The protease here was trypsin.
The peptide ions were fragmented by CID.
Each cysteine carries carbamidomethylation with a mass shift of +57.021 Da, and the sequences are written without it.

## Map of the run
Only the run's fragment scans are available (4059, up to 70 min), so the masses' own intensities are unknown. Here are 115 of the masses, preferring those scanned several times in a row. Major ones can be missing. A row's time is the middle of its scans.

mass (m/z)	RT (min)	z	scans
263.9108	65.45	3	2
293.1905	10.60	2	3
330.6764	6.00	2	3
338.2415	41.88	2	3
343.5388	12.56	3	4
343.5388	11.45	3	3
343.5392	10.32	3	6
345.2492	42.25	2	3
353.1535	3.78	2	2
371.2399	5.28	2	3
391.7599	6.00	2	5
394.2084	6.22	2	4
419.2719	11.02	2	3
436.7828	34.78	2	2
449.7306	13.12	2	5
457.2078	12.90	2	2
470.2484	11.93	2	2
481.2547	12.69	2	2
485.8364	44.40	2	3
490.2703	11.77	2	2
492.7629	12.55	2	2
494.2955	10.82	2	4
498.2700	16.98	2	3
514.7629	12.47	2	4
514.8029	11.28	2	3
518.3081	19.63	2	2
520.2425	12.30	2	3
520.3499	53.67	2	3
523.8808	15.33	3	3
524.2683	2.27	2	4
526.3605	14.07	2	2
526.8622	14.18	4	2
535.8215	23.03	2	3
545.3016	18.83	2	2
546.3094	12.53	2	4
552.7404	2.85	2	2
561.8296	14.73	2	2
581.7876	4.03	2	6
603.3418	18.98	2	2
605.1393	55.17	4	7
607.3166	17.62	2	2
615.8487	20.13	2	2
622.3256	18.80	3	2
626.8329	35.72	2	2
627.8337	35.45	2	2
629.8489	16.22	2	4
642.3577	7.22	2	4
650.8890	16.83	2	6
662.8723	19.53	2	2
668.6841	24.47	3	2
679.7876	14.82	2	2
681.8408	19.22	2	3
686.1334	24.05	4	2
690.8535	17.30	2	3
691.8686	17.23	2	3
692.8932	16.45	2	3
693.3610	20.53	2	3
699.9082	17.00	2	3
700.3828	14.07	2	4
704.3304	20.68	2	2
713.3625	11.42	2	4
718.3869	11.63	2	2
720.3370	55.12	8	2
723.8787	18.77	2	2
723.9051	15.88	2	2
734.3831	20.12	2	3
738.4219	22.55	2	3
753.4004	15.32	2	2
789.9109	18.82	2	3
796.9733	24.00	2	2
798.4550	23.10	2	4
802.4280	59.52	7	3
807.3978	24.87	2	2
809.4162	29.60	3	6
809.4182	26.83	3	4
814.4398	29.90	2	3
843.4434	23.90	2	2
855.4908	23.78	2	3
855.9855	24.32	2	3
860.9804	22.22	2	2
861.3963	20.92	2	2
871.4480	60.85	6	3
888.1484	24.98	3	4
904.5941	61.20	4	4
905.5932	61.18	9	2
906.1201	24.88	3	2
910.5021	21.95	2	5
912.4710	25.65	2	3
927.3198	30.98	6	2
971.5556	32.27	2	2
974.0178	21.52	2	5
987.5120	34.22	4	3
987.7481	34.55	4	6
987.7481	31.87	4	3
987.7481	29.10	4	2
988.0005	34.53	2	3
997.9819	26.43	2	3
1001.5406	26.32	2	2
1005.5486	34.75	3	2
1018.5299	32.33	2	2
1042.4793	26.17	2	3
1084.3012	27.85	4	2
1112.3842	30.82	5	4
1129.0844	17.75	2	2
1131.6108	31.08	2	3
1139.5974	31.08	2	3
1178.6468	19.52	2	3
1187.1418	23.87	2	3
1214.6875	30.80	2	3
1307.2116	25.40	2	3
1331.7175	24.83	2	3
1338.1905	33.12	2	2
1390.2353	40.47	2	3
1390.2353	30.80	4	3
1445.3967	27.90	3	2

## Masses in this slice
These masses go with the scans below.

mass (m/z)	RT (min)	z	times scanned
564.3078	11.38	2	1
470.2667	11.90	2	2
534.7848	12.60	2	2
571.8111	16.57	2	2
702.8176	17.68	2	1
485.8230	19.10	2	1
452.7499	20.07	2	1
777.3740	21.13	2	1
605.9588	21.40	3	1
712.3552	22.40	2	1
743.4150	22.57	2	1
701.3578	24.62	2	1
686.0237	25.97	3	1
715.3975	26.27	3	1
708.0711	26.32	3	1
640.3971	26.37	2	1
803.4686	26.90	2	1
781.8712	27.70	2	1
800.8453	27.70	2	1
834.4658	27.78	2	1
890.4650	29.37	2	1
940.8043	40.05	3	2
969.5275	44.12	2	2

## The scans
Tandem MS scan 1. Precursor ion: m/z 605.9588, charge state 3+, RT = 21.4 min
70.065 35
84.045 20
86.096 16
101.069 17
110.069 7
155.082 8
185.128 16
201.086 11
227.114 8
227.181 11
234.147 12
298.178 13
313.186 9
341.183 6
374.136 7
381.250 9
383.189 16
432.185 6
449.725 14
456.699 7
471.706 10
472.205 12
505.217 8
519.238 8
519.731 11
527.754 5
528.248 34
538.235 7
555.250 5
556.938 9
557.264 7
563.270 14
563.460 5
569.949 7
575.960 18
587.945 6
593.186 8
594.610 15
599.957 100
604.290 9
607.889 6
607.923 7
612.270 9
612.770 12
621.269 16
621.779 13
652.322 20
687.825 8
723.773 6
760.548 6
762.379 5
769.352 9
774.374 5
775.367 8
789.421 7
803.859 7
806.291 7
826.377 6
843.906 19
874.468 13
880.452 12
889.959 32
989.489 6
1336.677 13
Candidate: no peptide assigned

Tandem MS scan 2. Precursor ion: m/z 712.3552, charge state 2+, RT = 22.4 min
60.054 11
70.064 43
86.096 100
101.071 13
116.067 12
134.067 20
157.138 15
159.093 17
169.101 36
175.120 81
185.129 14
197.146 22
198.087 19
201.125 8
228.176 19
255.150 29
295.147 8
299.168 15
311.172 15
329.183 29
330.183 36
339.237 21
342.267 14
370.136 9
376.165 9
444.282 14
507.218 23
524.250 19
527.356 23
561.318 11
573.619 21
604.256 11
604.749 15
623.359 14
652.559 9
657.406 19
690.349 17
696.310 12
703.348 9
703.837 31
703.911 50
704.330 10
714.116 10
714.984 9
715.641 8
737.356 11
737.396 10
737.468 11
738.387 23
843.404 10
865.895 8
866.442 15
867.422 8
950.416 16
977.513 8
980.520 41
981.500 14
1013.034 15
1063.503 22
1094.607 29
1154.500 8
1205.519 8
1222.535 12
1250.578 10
Candidate: IANADNLESIWR plus a sodium ion in place of a proton (+21.982 Da), site not determined 0.90
Marked peaks: imm. L/I = 86.096; imm. W = 159.093; y1+ = 175.120; b2+ = 185.129; b3+ = 299.168; b5+ = 507.218; y4+ = 561.318; y5+ = 690.349; p-H2O++ = 703.348; p-NH3++ = 703.837; b9+ = 950.416; b10+ = 1063.503; y10-NH3+ = 1222.535

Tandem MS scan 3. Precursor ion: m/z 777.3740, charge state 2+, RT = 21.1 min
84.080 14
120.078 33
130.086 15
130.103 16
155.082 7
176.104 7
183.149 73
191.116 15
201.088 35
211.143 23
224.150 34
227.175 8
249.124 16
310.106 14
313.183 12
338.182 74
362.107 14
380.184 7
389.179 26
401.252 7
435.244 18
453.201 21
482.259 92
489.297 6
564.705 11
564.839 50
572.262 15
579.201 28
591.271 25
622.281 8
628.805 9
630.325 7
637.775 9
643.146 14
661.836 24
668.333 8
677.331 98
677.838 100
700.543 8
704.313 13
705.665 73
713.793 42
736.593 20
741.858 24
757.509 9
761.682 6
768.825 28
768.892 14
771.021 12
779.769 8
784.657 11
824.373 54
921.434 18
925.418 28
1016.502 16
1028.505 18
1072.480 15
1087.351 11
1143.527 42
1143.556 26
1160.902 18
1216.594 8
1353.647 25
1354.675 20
Candidate: AEPLAFTFSHDYR 0.99
Marked peaks: imm. F = 120.078; b2+ = 201.088; y2+ = 338.182; y3+ = 453.201; b5+ = 482.259; y9++ = 572.262; y10++ = 628.805; y11-H2O++ = 668.333; y11++ = 677.331; y11++ M+1 = 677.838; y12++ = 741.858; y6+ = 824.373; y7+ = 925.418; y8+ = 1072.480; y9+ = 1143.527; y11+ = 1353.647

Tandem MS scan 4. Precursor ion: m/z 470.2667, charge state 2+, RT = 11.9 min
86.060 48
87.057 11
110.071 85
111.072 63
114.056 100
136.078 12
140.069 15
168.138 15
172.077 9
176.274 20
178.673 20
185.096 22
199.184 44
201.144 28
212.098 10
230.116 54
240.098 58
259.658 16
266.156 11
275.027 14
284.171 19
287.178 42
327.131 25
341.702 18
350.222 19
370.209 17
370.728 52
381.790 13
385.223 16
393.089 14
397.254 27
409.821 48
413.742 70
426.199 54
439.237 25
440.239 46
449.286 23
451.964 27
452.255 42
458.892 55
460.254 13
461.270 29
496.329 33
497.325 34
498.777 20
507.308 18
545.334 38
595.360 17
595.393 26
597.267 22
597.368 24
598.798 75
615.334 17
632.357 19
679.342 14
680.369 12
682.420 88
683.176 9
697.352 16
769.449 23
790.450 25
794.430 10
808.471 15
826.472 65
Candidate: [+42.0106]-AGSSVVLHK 0.99
Marked peaks: a1+ = 86.060; imm. H = 110.071; b1+ = 114.056; a3+ = 230.116; b3-H2O+ = 240.098; y2+ = 284.171; b4-H2O+ = 327.131; y3+ = 397.254; y8++ = 413.742; b5-H2O+ = 426.199; VVLH internal = 449.286; y4+ = 496.329; y5+ = 595.393; y6+ = 682.420; y7+ = 769.449; y8-H2O+ = 808.471; y8+ = 826.472

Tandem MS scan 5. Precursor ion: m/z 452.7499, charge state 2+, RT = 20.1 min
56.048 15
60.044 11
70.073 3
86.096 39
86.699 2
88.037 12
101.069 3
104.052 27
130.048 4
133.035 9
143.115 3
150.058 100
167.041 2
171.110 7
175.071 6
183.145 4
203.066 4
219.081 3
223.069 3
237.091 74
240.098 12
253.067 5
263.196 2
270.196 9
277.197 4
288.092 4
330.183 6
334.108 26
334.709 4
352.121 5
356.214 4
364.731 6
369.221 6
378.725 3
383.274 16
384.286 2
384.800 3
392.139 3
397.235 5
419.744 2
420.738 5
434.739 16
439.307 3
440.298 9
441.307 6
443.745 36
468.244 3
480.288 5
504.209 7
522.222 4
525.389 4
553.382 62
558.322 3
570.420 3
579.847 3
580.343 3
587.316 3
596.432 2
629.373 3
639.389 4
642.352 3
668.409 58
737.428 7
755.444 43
Candidate: RILGIDSM 0.98
Marked peaks: imm. S = 60.044; imm. L/I = 86.096; imm. M = 104.052; y1+ = 150.058; DS-CO internal = 175.071; DS internal = 203.066; y2-H2O+ = 219.081; y2+ = 237.091; b2+ = 270.196; b5++ = 277.197; y3-H2O+ = 334.108; b6++ = 334.709; y3+ = 352.121; b7-H2O++ = 369.221; b3+ = 383.274; b4+ = 440.298; p-H2O++ = 443.745; y5-H2O+ = 504.209; y5+ = 522.222; a5+ = 525.389; b5+ = 553.382; b6+ = 668.409; b7-H2O+ = 737.428; b7+ = 755.444

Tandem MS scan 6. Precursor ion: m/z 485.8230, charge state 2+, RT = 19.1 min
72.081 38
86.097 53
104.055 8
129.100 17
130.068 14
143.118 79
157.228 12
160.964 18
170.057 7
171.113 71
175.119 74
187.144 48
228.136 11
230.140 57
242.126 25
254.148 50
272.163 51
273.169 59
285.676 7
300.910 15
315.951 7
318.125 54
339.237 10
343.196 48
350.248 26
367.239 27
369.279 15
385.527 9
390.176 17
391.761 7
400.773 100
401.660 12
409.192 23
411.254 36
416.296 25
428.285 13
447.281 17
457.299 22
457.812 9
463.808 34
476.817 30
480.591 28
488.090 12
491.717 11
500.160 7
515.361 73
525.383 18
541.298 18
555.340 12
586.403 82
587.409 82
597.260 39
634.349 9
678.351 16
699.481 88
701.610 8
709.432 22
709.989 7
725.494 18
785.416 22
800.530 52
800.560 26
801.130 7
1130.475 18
Candidate: GLTLAVLKR 0.99
Marked peaks: imm. V = 72.081; imm. L/I = 86.097; a2+ = 143.118; b2+ = 171.113; y1+ = 175.119; b3-H2O+ = 254.148; b3+ = 272.163; y6++ = 350.248; b4-H2O+ = 367.239; y7-H2O++ = 391.761; y7++ = 400.773; y3+ = 416.296; p-H2O++ = 476.817; y4+ = 515.361; b6+ = 555.340; y5+ = 586.403; y6+ = 699.481; y7+ = 800.530

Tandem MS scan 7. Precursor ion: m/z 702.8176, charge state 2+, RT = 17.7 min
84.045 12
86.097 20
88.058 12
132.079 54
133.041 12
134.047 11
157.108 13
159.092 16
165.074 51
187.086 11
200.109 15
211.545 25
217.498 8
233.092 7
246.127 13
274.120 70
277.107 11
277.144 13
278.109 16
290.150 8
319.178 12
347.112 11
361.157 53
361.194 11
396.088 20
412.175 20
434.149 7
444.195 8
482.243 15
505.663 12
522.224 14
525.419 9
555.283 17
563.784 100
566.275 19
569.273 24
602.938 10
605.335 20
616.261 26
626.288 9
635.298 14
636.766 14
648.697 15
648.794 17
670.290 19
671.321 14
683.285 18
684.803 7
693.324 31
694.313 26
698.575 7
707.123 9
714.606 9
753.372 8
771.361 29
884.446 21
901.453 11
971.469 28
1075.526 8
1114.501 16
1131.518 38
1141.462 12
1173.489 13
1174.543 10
Candidate: SWCSLTTSYSGR 0.99
Marked peaks: imm. L/I = 86.097; y1-H2O+ = 157.108; imm. W = 159.092; a2+ = 246.127; b2+ = 274.120; y3+ = 319.178; CSL internal = 361.157; b3+ = 434.149; y4+ = 482.243; y5+ = 569.273; b5-H2O+ = 616.261; p-NH3++ = 694.313; y7+ = 771.361; y8+ = 884.446; y9+ = 971.469; y10-NH3+ = 1114.501; y10+ = 1131.518; b10+ = 1173.489

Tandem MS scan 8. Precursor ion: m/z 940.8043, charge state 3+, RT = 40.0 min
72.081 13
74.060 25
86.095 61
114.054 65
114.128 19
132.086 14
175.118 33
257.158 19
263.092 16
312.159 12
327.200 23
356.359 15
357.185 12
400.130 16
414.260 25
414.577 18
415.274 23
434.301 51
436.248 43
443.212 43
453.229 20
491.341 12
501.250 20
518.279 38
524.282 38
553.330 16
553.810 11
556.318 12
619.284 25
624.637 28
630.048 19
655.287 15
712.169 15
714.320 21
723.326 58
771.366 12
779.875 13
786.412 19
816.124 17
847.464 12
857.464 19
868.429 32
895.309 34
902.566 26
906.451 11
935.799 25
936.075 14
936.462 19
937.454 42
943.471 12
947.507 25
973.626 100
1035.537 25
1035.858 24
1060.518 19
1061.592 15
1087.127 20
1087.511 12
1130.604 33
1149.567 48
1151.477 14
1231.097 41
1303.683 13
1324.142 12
Candidate: [+42.0106]-AELSQMERDLETIINVFHQYSVR 0.80; else [+42.0106]-AELSQMERDIETIINVFHQYSVR 0.10
Marked peaks (best match): imm. V = 72.081; imm. T = 74.060; imm. L/I = 86.095; b1+ = 114.054; y1+ = 175.118; y2-NH3+ = 257.158; INV internal = 327.200; b4+ = 443.212; y8++ = 518.279; y4+ = 524.282; b12-H2O++ = 714.320; b12++ = 723.326; b13-NH3++ = 771.366; b13++ = 779.875; y7+ = 936.462; y8+ = 1035.537; y9+ = 1149.567

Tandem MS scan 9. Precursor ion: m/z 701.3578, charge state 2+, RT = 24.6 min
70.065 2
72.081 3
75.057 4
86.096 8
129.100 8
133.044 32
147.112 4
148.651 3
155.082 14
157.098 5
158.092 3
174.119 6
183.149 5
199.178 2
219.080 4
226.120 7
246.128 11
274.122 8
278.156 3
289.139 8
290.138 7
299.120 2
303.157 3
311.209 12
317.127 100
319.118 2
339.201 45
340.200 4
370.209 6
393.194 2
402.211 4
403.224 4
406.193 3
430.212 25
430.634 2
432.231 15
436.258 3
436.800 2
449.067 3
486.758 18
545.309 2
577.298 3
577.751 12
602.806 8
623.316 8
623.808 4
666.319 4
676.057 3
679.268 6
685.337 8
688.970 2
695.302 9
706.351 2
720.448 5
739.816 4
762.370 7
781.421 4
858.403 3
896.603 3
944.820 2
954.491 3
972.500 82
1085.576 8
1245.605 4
Candidate: GVCIPIGCLPGMK 0.99
Marked peaks: imm. P = 70.065; imm. V = 72.081; imm. L/I = 86.096; a2+ = 129.100; imm. C(cam) = 133.044; y1+ = 147.112; PG internal = 155.082; b2+ = 157.098; CI-CO internal = 246.128; CI internal = 274.122; y2+ = 278.156; b3-H2O+ = 299.120; b3+ = 317.127; b4+ = 430.212; y4+ = 432.231; y9++ = 486.758; y5+ = 545.309; y11++ = 623.316; y7+ = 762.370; y9+ = 972.500; y10+ = 1085.576; y11+ = 1245.605

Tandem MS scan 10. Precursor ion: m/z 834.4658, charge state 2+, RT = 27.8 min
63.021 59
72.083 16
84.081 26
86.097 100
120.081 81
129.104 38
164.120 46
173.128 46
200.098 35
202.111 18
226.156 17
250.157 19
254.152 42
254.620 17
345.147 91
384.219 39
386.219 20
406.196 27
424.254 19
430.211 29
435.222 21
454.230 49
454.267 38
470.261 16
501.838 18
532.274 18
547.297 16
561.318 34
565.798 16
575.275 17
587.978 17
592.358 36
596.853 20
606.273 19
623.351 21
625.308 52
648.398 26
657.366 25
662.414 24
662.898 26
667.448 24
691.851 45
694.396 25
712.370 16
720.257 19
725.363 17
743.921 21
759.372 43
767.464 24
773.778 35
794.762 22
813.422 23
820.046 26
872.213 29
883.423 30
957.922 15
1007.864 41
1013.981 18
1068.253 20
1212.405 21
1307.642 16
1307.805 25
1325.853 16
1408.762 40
Candidate: SIDTVIKVPGVTLYY 0.25; else something else 0.75
Marked peaks: imm. V = 72.083; imm. K-NH3 = 84.081; imm. L/I = 86.097; a2+ = 173.128; y2+ = 345.147; b12-H2O++ = 596.853; b14++ = 743.921

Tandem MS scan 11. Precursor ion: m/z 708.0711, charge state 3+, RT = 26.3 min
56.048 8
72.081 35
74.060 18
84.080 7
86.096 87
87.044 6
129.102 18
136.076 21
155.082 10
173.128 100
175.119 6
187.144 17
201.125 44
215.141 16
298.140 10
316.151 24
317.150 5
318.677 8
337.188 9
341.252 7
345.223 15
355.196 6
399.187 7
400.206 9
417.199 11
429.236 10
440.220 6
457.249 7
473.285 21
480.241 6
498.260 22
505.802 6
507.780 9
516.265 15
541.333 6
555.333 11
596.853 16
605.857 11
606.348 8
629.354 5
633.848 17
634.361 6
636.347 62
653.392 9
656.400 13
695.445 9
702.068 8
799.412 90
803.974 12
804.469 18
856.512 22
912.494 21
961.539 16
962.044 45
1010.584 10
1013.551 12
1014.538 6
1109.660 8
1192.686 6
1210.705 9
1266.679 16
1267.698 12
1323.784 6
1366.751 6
Candidate: SIDTVIKVPGVTLYYQGLR 0.99
Marked peaks: imm. V = 72.081; imm. T = 74.060; imm. K-NH3 = 84.080; imm. L/I = 86.096; imm. Y = 136.076; PG internal = 155.082; a2+ = 173.128; y1+ = 175.119; TL-CO internal = 187.144; b2+ = 201.125; TL internal = 215.141; b3-H2O+ = 298.140; b3+ = 316.151; y5++ = 318.677; VIK internal = 341.252; y3+ = 345.223; PGVT internal = 355.196; b4-H2O+ = 399.187; y6++ = 400.206; b4+ = 417.199; IDTV internal = 429.236; LYY internal = 440.220; y4+ = 473.285; b5-H2O+ = 498.260; b10++ = 505.802; b5+ = 516.265; b11++ = 555.333; b12-H2O++ = 596.853; b12++ = 605.857; b6+ = 629.354; y11++ = 633.848; y5+ = 636.347; b13-H2O++ = 653.392; p-H2O+++ = 702.068; y6+ = 799.412; y14++ = 803.974; y14++ M+1 = 804.469; b8+ = 856.512; y7+ = 912.494; y17++ = 961.539; b10+ = 1010.584; y8+ = 1013.551; b11+ = 1109.660; b12-H2O+ = 1192.686; b12+ = 1210.705; y11+ = 1266.679; b13+ = 1323.784

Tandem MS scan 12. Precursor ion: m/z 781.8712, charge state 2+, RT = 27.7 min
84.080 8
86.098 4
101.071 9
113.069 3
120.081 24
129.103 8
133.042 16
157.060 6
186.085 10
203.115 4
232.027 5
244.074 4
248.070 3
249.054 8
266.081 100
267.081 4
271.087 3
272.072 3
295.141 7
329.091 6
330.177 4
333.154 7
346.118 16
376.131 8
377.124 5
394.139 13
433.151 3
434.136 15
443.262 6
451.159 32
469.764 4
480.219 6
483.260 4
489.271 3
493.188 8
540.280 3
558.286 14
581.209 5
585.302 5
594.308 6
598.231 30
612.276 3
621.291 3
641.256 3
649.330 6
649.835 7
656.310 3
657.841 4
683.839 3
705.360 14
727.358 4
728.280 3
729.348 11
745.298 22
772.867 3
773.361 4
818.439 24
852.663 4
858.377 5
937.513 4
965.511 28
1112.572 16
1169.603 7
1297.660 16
Candidate: SGGKLDFLFFGQCS 0.99
Marked peaks: imm. K-NH3 = 84.080; imm. L/I = 86.098; imm. Q = 101.071; imm. F = 120.081; imm. C(cam) = 133.042; GQ internal = 186.085; y2-H2O+ = 248.070; y2+ = 266.081; b4+ = 330.177; FGQ internal = 333.154; GQC internal = 346.118; y3-H2O+ = 376.131; y3+ = 394.139; y4-H2O+ = 433.151; y4-NH3+ = 434.136; b5+ = 443.262; y4+ = 451.159; b9++ = 483.260; LDFL internal = 489.271; FGQC internal = 493.188; b6-H2O+ = 540.280; b6+ = 558.286; y5-NH3+ = 581.209; b11++ = 585.302; y5+ = 598.231; b12++ = 649.330; b12++ M+1 = 649.835; b7+ = 705.360; y6-NH3+ = 728.280; b13++ = 729.348; y6+ = 745.298; p-H2O++ = 772.867; p-NH3++ = 773.361; b8+ = 818.439; y7+ = 858.377; a9+ = 937.513; b9+ = 965.511; b10+ = 1112.572; b11+ = 1169.603; b12+ = 1297.660

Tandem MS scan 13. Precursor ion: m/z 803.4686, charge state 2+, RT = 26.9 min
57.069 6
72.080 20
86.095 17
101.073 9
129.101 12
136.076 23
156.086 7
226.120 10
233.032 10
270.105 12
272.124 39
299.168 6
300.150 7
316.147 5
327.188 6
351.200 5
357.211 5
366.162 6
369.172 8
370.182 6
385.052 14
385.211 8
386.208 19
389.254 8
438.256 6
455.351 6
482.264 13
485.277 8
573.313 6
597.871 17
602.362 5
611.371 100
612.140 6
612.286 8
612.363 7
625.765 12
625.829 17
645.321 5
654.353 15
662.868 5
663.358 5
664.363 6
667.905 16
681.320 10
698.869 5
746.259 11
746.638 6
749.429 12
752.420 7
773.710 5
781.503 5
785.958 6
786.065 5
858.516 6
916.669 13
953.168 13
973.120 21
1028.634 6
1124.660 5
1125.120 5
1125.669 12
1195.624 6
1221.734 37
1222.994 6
Candidate: unknown

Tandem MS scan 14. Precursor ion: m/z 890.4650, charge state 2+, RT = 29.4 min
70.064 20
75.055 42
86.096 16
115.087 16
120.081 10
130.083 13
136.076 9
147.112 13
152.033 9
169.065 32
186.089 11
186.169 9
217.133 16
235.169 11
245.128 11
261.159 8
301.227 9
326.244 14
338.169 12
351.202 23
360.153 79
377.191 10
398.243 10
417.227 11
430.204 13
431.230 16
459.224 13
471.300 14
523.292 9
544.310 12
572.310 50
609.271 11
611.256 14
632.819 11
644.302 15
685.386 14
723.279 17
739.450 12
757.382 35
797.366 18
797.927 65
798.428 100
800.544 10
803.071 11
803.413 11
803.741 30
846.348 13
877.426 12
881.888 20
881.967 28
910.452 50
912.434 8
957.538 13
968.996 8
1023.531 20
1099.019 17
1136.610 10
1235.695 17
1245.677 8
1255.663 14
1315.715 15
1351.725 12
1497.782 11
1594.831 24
Candidate: GQPFDVLIITTEDGFK 0.99
Marked peaks: imm. P = 70.064; imm. L/I = 86.096; imm. F = 120.081; y1+ = 147.112; b2+ = 186.089; VLI internal = 326.244; y3+ = 351.202; PFD internal = 360.153; b4+ = 430.204; PFDV internal = 459.224; PFDVL internal = 572.310; b6+ = 644.302; PFDVLI internal = 685.386; b7+ = 757.382; y7+ = 797.366; y14++ = 797.927; y14++ M+1 = 798.428; y8+ = 910.452; y9+ = 1023.531; y10+ = 1136.610; y11+ = 1235.695; y13+ = 1497.782; y14+ = 1594.831

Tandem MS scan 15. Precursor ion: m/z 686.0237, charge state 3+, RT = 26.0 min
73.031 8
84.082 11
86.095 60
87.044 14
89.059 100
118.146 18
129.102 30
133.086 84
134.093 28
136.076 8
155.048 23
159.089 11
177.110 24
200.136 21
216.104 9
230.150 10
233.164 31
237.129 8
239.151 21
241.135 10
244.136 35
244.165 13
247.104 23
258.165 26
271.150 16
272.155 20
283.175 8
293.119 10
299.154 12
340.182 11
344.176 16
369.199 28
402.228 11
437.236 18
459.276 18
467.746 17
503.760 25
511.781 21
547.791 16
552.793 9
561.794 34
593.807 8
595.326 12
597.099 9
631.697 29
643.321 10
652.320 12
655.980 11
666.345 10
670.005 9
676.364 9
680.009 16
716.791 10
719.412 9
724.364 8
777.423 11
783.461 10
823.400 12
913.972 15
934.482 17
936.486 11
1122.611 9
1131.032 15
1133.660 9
Candidate: no peptide assigned

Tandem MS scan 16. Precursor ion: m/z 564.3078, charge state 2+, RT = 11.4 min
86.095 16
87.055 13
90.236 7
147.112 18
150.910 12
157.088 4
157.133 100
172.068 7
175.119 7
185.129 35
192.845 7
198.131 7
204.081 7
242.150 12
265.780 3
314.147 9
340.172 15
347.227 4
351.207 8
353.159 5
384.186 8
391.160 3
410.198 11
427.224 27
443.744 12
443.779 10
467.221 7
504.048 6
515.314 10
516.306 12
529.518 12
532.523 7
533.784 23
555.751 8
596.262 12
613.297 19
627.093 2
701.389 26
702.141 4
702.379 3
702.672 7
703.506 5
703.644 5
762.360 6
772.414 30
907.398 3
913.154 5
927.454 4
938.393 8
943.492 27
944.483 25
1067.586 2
Candidate: AIGNAGEPASIK 0.99
Marked peaks: imm. L/I = 86.095; imm. N = 87.055; y1+ = 147.112; a2+ = 157.133; b2+ = 185.129; b3+ = 242.150; y3+ = 347.227; b5-NH3+ = 410.198; b5+ = 427.224; y9++ = 443.744; b6-NH3+ = 467.221; y5+ = 515.314; b7-NH3+ = 596.262; b7+ = 613.297; y7+ = 701.389; y8+ = 772.414; y10+ = 943.492

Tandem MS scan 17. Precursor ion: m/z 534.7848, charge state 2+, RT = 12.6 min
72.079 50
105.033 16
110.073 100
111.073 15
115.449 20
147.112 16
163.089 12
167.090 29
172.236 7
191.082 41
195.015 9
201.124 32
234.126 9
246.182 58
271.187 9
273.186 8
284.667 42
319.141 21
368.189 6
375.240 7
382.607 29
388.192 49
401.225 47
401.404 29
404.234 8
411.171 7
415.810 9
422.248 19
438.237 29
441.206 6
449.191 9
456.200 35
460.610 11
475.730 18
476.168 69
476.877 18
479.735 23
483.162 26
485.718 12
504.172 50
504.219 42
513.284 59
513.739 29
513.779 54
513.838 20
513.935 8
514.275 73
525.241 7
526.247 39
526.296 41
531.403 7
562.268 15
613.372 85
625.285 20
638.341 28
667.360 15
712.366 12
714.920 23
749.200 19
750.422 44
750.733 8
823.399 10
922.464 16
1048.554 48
Candidate: [+43.0058]-FAGHPAAQVK 0.90
Marked peaks: imm. V = 72.079; imm. H = 110.073; y1+ = 147.112; a1+ = 163.089; b1+ = 191.082; a2+ = 234.126; y2+ = 246.182; b3+ = 319.141; y8++ = 404.234; b4+ = 456.200; y6+ = 613.372; y7+ = 750.422; b8+ = 823.399; b9+ = 922.464

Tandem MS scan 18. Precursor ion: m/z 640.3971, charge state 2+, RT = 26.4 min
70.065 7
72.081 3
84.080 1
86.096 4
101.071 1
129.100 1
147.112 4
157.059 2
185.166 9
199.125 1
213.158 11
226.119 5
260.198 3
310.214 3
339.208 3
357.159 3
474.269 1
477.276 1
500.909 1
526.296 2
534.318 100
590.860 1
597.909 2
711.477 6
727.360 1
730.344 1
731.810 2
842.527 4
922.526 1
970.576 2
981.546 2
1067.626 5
Candidate: VLPQMPLQLIK 0.99
Marked peaks: imm. P = 70.065; imm. V = 72.081; imm. K-NH3 = 84.080; imm. L/I = 86.096; imm. Q = 101.071; y1+ = 147.112; a2+ = 185.166; b2+ = 213.158; PQ internal = 226.119; y2+ = 260.198; b3+ = 310.214; PQM internal = 357.159; y8-NH3++ = 477.276; y9++ = 534.318; y10++ = 590.860; y6+ = 711.477; y7+ = 842.527; y8+ = 970.576; y9+ = 1067.626

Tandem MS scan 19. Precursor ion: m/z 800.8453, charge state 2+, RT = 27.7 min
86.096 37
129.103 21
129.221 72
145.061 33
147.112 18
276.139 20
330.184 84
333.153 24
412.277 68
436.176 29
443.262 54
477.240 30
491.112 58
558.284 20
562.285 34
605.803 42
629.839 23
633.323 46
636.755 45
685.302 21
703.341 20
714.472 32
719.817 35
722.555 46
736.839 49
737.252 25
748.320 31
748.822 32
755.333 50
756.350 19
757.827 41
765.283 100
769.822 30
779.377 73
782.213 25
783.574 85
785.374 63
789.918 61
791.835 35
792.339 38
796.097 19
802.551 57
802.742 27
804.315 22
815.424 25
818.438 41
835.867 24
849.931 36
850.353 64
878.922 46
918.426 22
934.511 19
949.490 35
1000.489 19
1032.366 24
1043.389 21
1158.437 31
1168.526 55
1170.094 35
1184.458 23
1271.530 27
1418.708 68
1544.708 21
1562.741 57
Candidate: no confident match

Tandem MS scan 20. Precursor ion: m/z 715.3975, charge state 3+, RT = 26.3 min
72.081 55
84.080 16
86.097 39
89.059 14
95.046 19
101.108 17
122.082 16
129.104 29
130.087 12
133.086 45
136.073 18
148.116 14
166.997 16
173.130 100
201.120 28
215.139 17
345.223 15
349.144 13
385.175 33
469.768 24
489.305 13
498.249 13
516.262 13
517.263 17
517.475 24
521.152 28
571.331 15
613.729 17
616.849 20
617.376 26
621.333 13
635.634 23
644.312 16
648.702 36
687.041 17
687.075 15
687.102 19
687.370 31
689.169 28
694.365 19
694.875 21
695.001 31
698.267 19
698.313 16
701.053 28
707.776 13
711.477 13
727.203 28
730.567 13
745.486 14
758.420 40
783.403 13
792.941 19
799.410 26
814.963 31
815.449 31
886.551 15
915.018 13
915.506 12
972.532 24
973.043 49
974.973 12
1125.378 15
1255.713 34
Candidate: no peptide assigned

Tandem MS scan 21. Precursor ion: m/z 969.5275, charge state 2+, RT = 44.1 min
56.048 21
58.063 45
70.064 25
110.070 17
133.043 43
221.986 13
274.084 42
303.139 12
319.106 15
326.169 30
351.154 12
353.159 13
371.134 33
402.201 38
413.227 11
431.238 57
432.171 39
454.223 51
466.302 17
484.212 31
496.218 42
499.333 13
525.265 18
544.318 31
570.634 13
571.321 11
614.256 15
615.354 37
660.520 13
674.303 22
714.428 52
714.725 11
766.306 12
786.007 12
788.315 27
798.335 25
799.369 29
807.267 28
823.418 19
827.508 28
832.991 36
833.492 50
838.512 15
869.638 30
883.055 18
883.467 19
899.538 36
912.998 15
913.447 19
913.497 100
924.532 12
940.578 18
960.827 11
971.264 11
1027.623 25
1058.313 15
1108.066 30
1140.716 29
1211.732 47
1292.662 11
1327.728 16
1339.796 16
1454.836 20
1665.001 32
Candidate: [+42.0106]-ACPLDQAISLLVAIFHK 0.99
Marked peaks: imm. P = 70.064; imm. H = 110.070; imm. C(cam) = 133.043; b2+ = 274.084; PLD internal = 326.169; b3+ = 371.134; y3-H2O+ = 413.227; y3+ = 431.238; PLDQ internal = 454.223; b4+ = 484.212; PLDQA internal = 525.265; y4+ = 544.318; y5+ = 615.354; y6+ = 714.428; b7+ = 798.335; y7+ = 827.508; y15++ = 832.991; y15++ M+1 = 833.492; y16++ = 912.998; y8+ = 940.578; y9+ = 1027.623; y10+ = 1140.716; y11+ = 1211.732; y12+ = 1339.796; y13+ = 1454.836; y15+ = 1665.001

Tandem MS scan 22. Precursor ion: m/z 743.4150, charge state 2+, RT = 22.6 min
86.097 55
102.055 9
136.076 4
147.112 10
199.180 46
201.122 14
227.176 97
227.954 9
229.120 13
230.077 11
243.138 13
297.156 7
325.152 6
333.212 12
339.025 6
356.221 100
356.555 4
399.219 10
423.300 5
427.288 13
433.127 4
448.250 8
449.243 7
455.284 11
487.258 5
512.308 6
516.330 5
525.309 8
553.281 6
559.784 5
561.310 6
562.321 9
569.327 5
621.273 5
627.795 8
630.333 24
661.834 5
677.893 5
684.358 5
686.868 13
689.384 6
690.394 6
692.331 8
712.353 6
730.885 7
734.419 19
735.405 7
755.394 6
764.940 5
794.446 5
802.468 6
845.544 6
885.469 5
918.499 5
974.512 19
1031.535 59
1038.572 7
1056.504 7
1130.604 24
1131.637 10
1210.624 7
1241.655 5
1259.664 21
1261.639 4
Candidate: LLEVGGDLQLDSVK 0.99
Marked peaks: imm. L/I = 86.097; imm. E = 102.055; y1+ = 147.112; a2+ = 199.180; EV-CO internal = 201.122; b2+ = 227.176; EV internal = 229.120; GGD internal = 230.077; y3+ = 333.212; b3+ = 356.221; a4+ = 427.288; b4+ = 455.284; b5+ = 512.308; b6+ = 569.327; y12++ = 630.333; b7+ = 684.358; y13++ = 686.868; y6+ = 689.384; y7+ = 802.468; y9+ = 974.512; y10+ = 1031.535; b10+ = 1038.572; y11+ = 1130.604; y12-H2O+ = 1241.655; y12+ = 1259.664

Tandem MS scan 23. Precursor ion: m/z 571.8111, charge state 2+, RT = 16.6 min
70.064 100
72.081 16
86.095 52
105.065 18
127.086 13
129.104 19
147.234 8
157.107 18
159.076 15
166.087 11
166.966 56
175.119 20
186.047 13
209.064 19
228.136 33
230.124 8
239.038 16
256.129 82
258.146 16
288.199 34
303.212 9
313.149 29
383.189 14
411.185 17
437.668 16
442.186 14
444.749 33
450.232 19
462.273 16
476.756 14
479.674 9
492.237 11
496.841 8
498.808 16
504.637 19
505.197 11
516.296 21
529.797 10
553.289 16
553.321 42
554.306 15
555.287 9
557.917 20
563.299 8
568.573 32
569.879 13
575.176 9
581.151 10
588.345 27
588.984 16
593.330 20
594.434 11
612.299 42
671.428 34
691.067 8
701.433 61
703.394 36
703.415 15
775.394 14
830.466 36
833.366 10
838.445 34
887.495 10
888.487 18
Candidate: [+27.9949]-NIGELGVEKR 0.85; else something else 0.15
Marked peaks: imm. V = 72.081; imm. L/I = 86.095; y1-H2O+ = 157.107; y1+ = 175.119; a2+ = 228.136; b2+ = 256.129; y2+ = 303.212; b3+ = 313.149; b4+ = 442.186; b5+ = 555.287; p-NH3++ = 563.299; y5+ = 588.345; b6+ = 612.299; y6+ = 701.433; y7+ = 830.466; y8+ = 887.495

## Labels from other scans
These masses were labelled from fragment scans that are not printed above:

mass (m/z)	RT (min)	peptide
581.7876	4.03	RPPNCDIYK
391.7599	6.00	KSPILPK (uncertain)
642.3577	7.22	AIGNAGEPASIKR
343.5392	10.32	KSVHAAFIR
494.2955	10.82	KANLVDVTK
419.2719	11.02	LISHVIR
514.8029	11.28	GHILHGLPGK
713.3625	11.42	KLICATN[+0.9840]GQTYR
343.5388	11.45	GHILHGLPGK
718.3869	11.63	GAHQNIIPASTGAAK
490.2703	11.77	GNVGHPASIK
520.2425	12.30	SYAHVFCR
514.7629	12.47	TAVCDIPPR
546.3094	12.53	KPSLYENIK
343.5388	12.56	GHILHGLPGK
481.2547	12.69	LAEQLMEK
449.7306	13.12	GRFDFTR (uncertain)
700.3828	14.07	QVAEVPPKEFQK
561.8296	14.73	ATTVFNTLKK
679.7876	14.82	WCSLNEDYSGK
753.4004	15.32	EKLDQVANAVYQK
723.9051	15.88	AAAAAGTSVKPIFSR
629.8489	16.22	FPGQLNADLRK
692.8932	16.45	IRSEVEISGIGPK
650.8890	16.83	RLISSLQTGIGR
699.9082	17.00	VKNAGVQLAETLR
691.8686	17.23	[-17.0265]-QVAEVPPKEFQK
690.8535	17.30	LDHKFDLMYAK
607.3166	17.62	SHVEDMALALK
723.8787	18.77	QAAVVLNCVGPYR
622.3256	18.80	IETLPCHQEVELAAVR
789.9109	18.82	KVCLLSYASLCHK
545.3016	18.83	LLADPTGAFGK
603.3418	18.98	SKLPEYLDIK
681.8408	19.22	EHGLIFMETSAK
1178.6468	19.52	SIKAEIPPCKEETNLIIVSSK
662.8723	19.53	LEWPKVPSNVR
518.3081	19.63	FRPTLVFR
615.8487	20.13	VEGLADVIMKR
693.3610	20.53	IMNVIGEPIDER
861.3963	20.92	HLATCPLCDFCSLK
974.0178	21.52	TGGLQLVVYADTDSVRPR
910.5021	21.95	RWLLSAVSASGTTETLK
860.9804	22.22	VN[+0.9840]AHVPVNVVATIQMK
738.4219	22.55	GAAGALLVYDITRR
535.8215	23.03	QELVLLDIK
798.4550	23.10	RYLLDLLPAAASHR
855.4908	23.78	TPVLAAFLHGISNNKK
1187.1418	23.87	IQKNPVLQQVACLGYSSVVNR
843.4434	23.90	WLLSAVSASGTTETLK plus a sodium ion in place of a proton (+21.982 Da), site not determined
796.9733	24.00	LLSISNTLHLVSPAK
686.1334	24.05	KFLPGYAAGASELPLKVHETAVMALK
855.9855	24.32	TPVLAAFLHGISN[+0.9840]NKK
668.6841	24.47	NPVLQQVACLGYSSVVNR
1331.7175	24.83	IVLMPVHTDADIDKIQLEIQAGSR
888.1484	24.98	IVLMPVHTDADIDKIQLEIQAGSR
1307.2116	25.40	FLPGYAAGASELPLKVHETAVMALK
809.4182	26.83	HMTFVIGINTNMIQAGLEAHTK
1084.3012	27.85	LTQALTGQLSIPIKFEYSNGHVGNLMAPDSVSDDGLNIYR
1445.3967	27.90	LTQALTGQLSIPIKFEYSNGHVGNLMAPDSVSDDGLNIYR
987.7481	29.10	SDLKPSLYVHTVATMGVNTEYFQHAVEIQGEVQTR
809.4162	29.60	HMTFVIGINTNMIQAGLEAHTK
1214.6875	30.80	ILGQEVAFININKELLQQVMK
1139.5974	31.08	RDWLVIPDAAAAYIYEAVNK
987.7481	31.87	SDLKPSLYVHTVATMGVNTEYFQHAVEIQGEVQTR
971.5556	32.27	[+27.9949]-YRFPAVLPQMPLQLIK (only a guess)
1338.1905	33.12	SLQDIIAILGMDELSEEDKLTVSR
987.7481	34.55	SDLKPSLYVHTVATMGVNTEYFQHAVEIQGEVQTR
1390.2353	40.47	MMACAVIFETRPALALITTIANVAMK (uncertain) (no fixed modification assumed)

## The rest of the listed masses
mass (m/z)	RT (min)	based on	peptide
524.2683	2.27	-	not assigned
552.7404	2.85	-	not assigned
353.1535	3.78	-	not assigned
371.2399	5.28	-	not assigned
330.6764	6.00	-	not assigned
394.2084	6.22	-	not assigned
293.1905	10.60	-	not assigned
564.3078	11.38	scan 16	AIGNAGEPASIK
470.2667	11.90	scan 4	[+42.0106]-AGSSVVLHK
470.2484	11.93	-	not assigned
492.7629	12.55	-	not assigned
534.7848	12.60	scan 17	[+43.0058]-FAGHPAAQVK
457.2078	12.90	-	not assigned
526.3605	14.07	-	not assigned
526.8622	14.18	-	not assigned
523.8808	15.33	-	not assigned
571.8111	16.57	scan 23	[+27.9949]-NIGELGVEKR
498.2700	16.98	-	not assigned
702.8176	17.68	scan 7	SWCSLTTSYSGR
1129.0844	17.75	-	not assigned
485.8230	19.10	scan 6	GLTLAVLKR
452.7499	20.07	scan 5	RILGIDSM
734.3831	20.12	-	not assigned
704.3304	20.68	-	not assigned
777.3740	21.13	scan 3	AEPLAFTFSHDYR
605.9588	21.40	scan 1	not assigned
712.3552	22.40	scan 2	IANADNLESIWR plus a sodium ion in place of a proton (+21.982 Da), site not determined
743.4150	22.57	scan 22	LLEVGGDLQLDSVK
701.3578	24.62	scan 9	GVCIPIGCLPGMK
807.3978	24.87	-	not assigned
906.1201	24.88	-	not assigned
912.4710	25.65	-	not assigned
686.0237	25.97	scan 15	not assigned
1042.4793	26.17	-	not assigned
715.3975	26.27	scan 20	not assigned
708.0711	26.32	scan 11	SIDTVIKVPGVTLYYQGLR
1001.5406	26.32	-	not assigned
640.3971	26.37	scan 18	VLPQMPLQLIK
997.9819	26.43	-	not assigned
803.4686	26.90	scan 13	not assigned
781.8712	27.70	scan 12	SGGKLDFLFFGQCS
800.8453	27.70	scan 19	not assigned
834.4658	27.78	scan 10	SIDTVIKVPGVTLYY (only a guess)
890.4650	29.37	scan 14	GQPFDVLIITTEDGFK
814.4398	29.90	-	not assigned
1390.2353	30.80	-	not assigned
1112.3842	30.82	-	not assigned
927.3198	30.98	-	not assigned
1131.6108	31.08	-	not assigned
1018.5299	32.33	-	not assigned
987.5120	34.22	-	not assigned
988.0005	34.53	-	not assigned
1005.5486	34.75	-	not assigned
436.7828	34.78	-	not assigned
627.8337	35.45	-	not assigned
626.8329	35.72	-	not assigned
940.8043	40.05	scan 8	[+42.0106]-AELSQMERDLETIINVFHQYSVR (I or L uncertain)
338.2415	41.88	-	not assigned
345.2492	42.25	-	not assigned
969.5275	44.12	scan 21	[+42.0106]-ACPLDQAISLLVAIFHK
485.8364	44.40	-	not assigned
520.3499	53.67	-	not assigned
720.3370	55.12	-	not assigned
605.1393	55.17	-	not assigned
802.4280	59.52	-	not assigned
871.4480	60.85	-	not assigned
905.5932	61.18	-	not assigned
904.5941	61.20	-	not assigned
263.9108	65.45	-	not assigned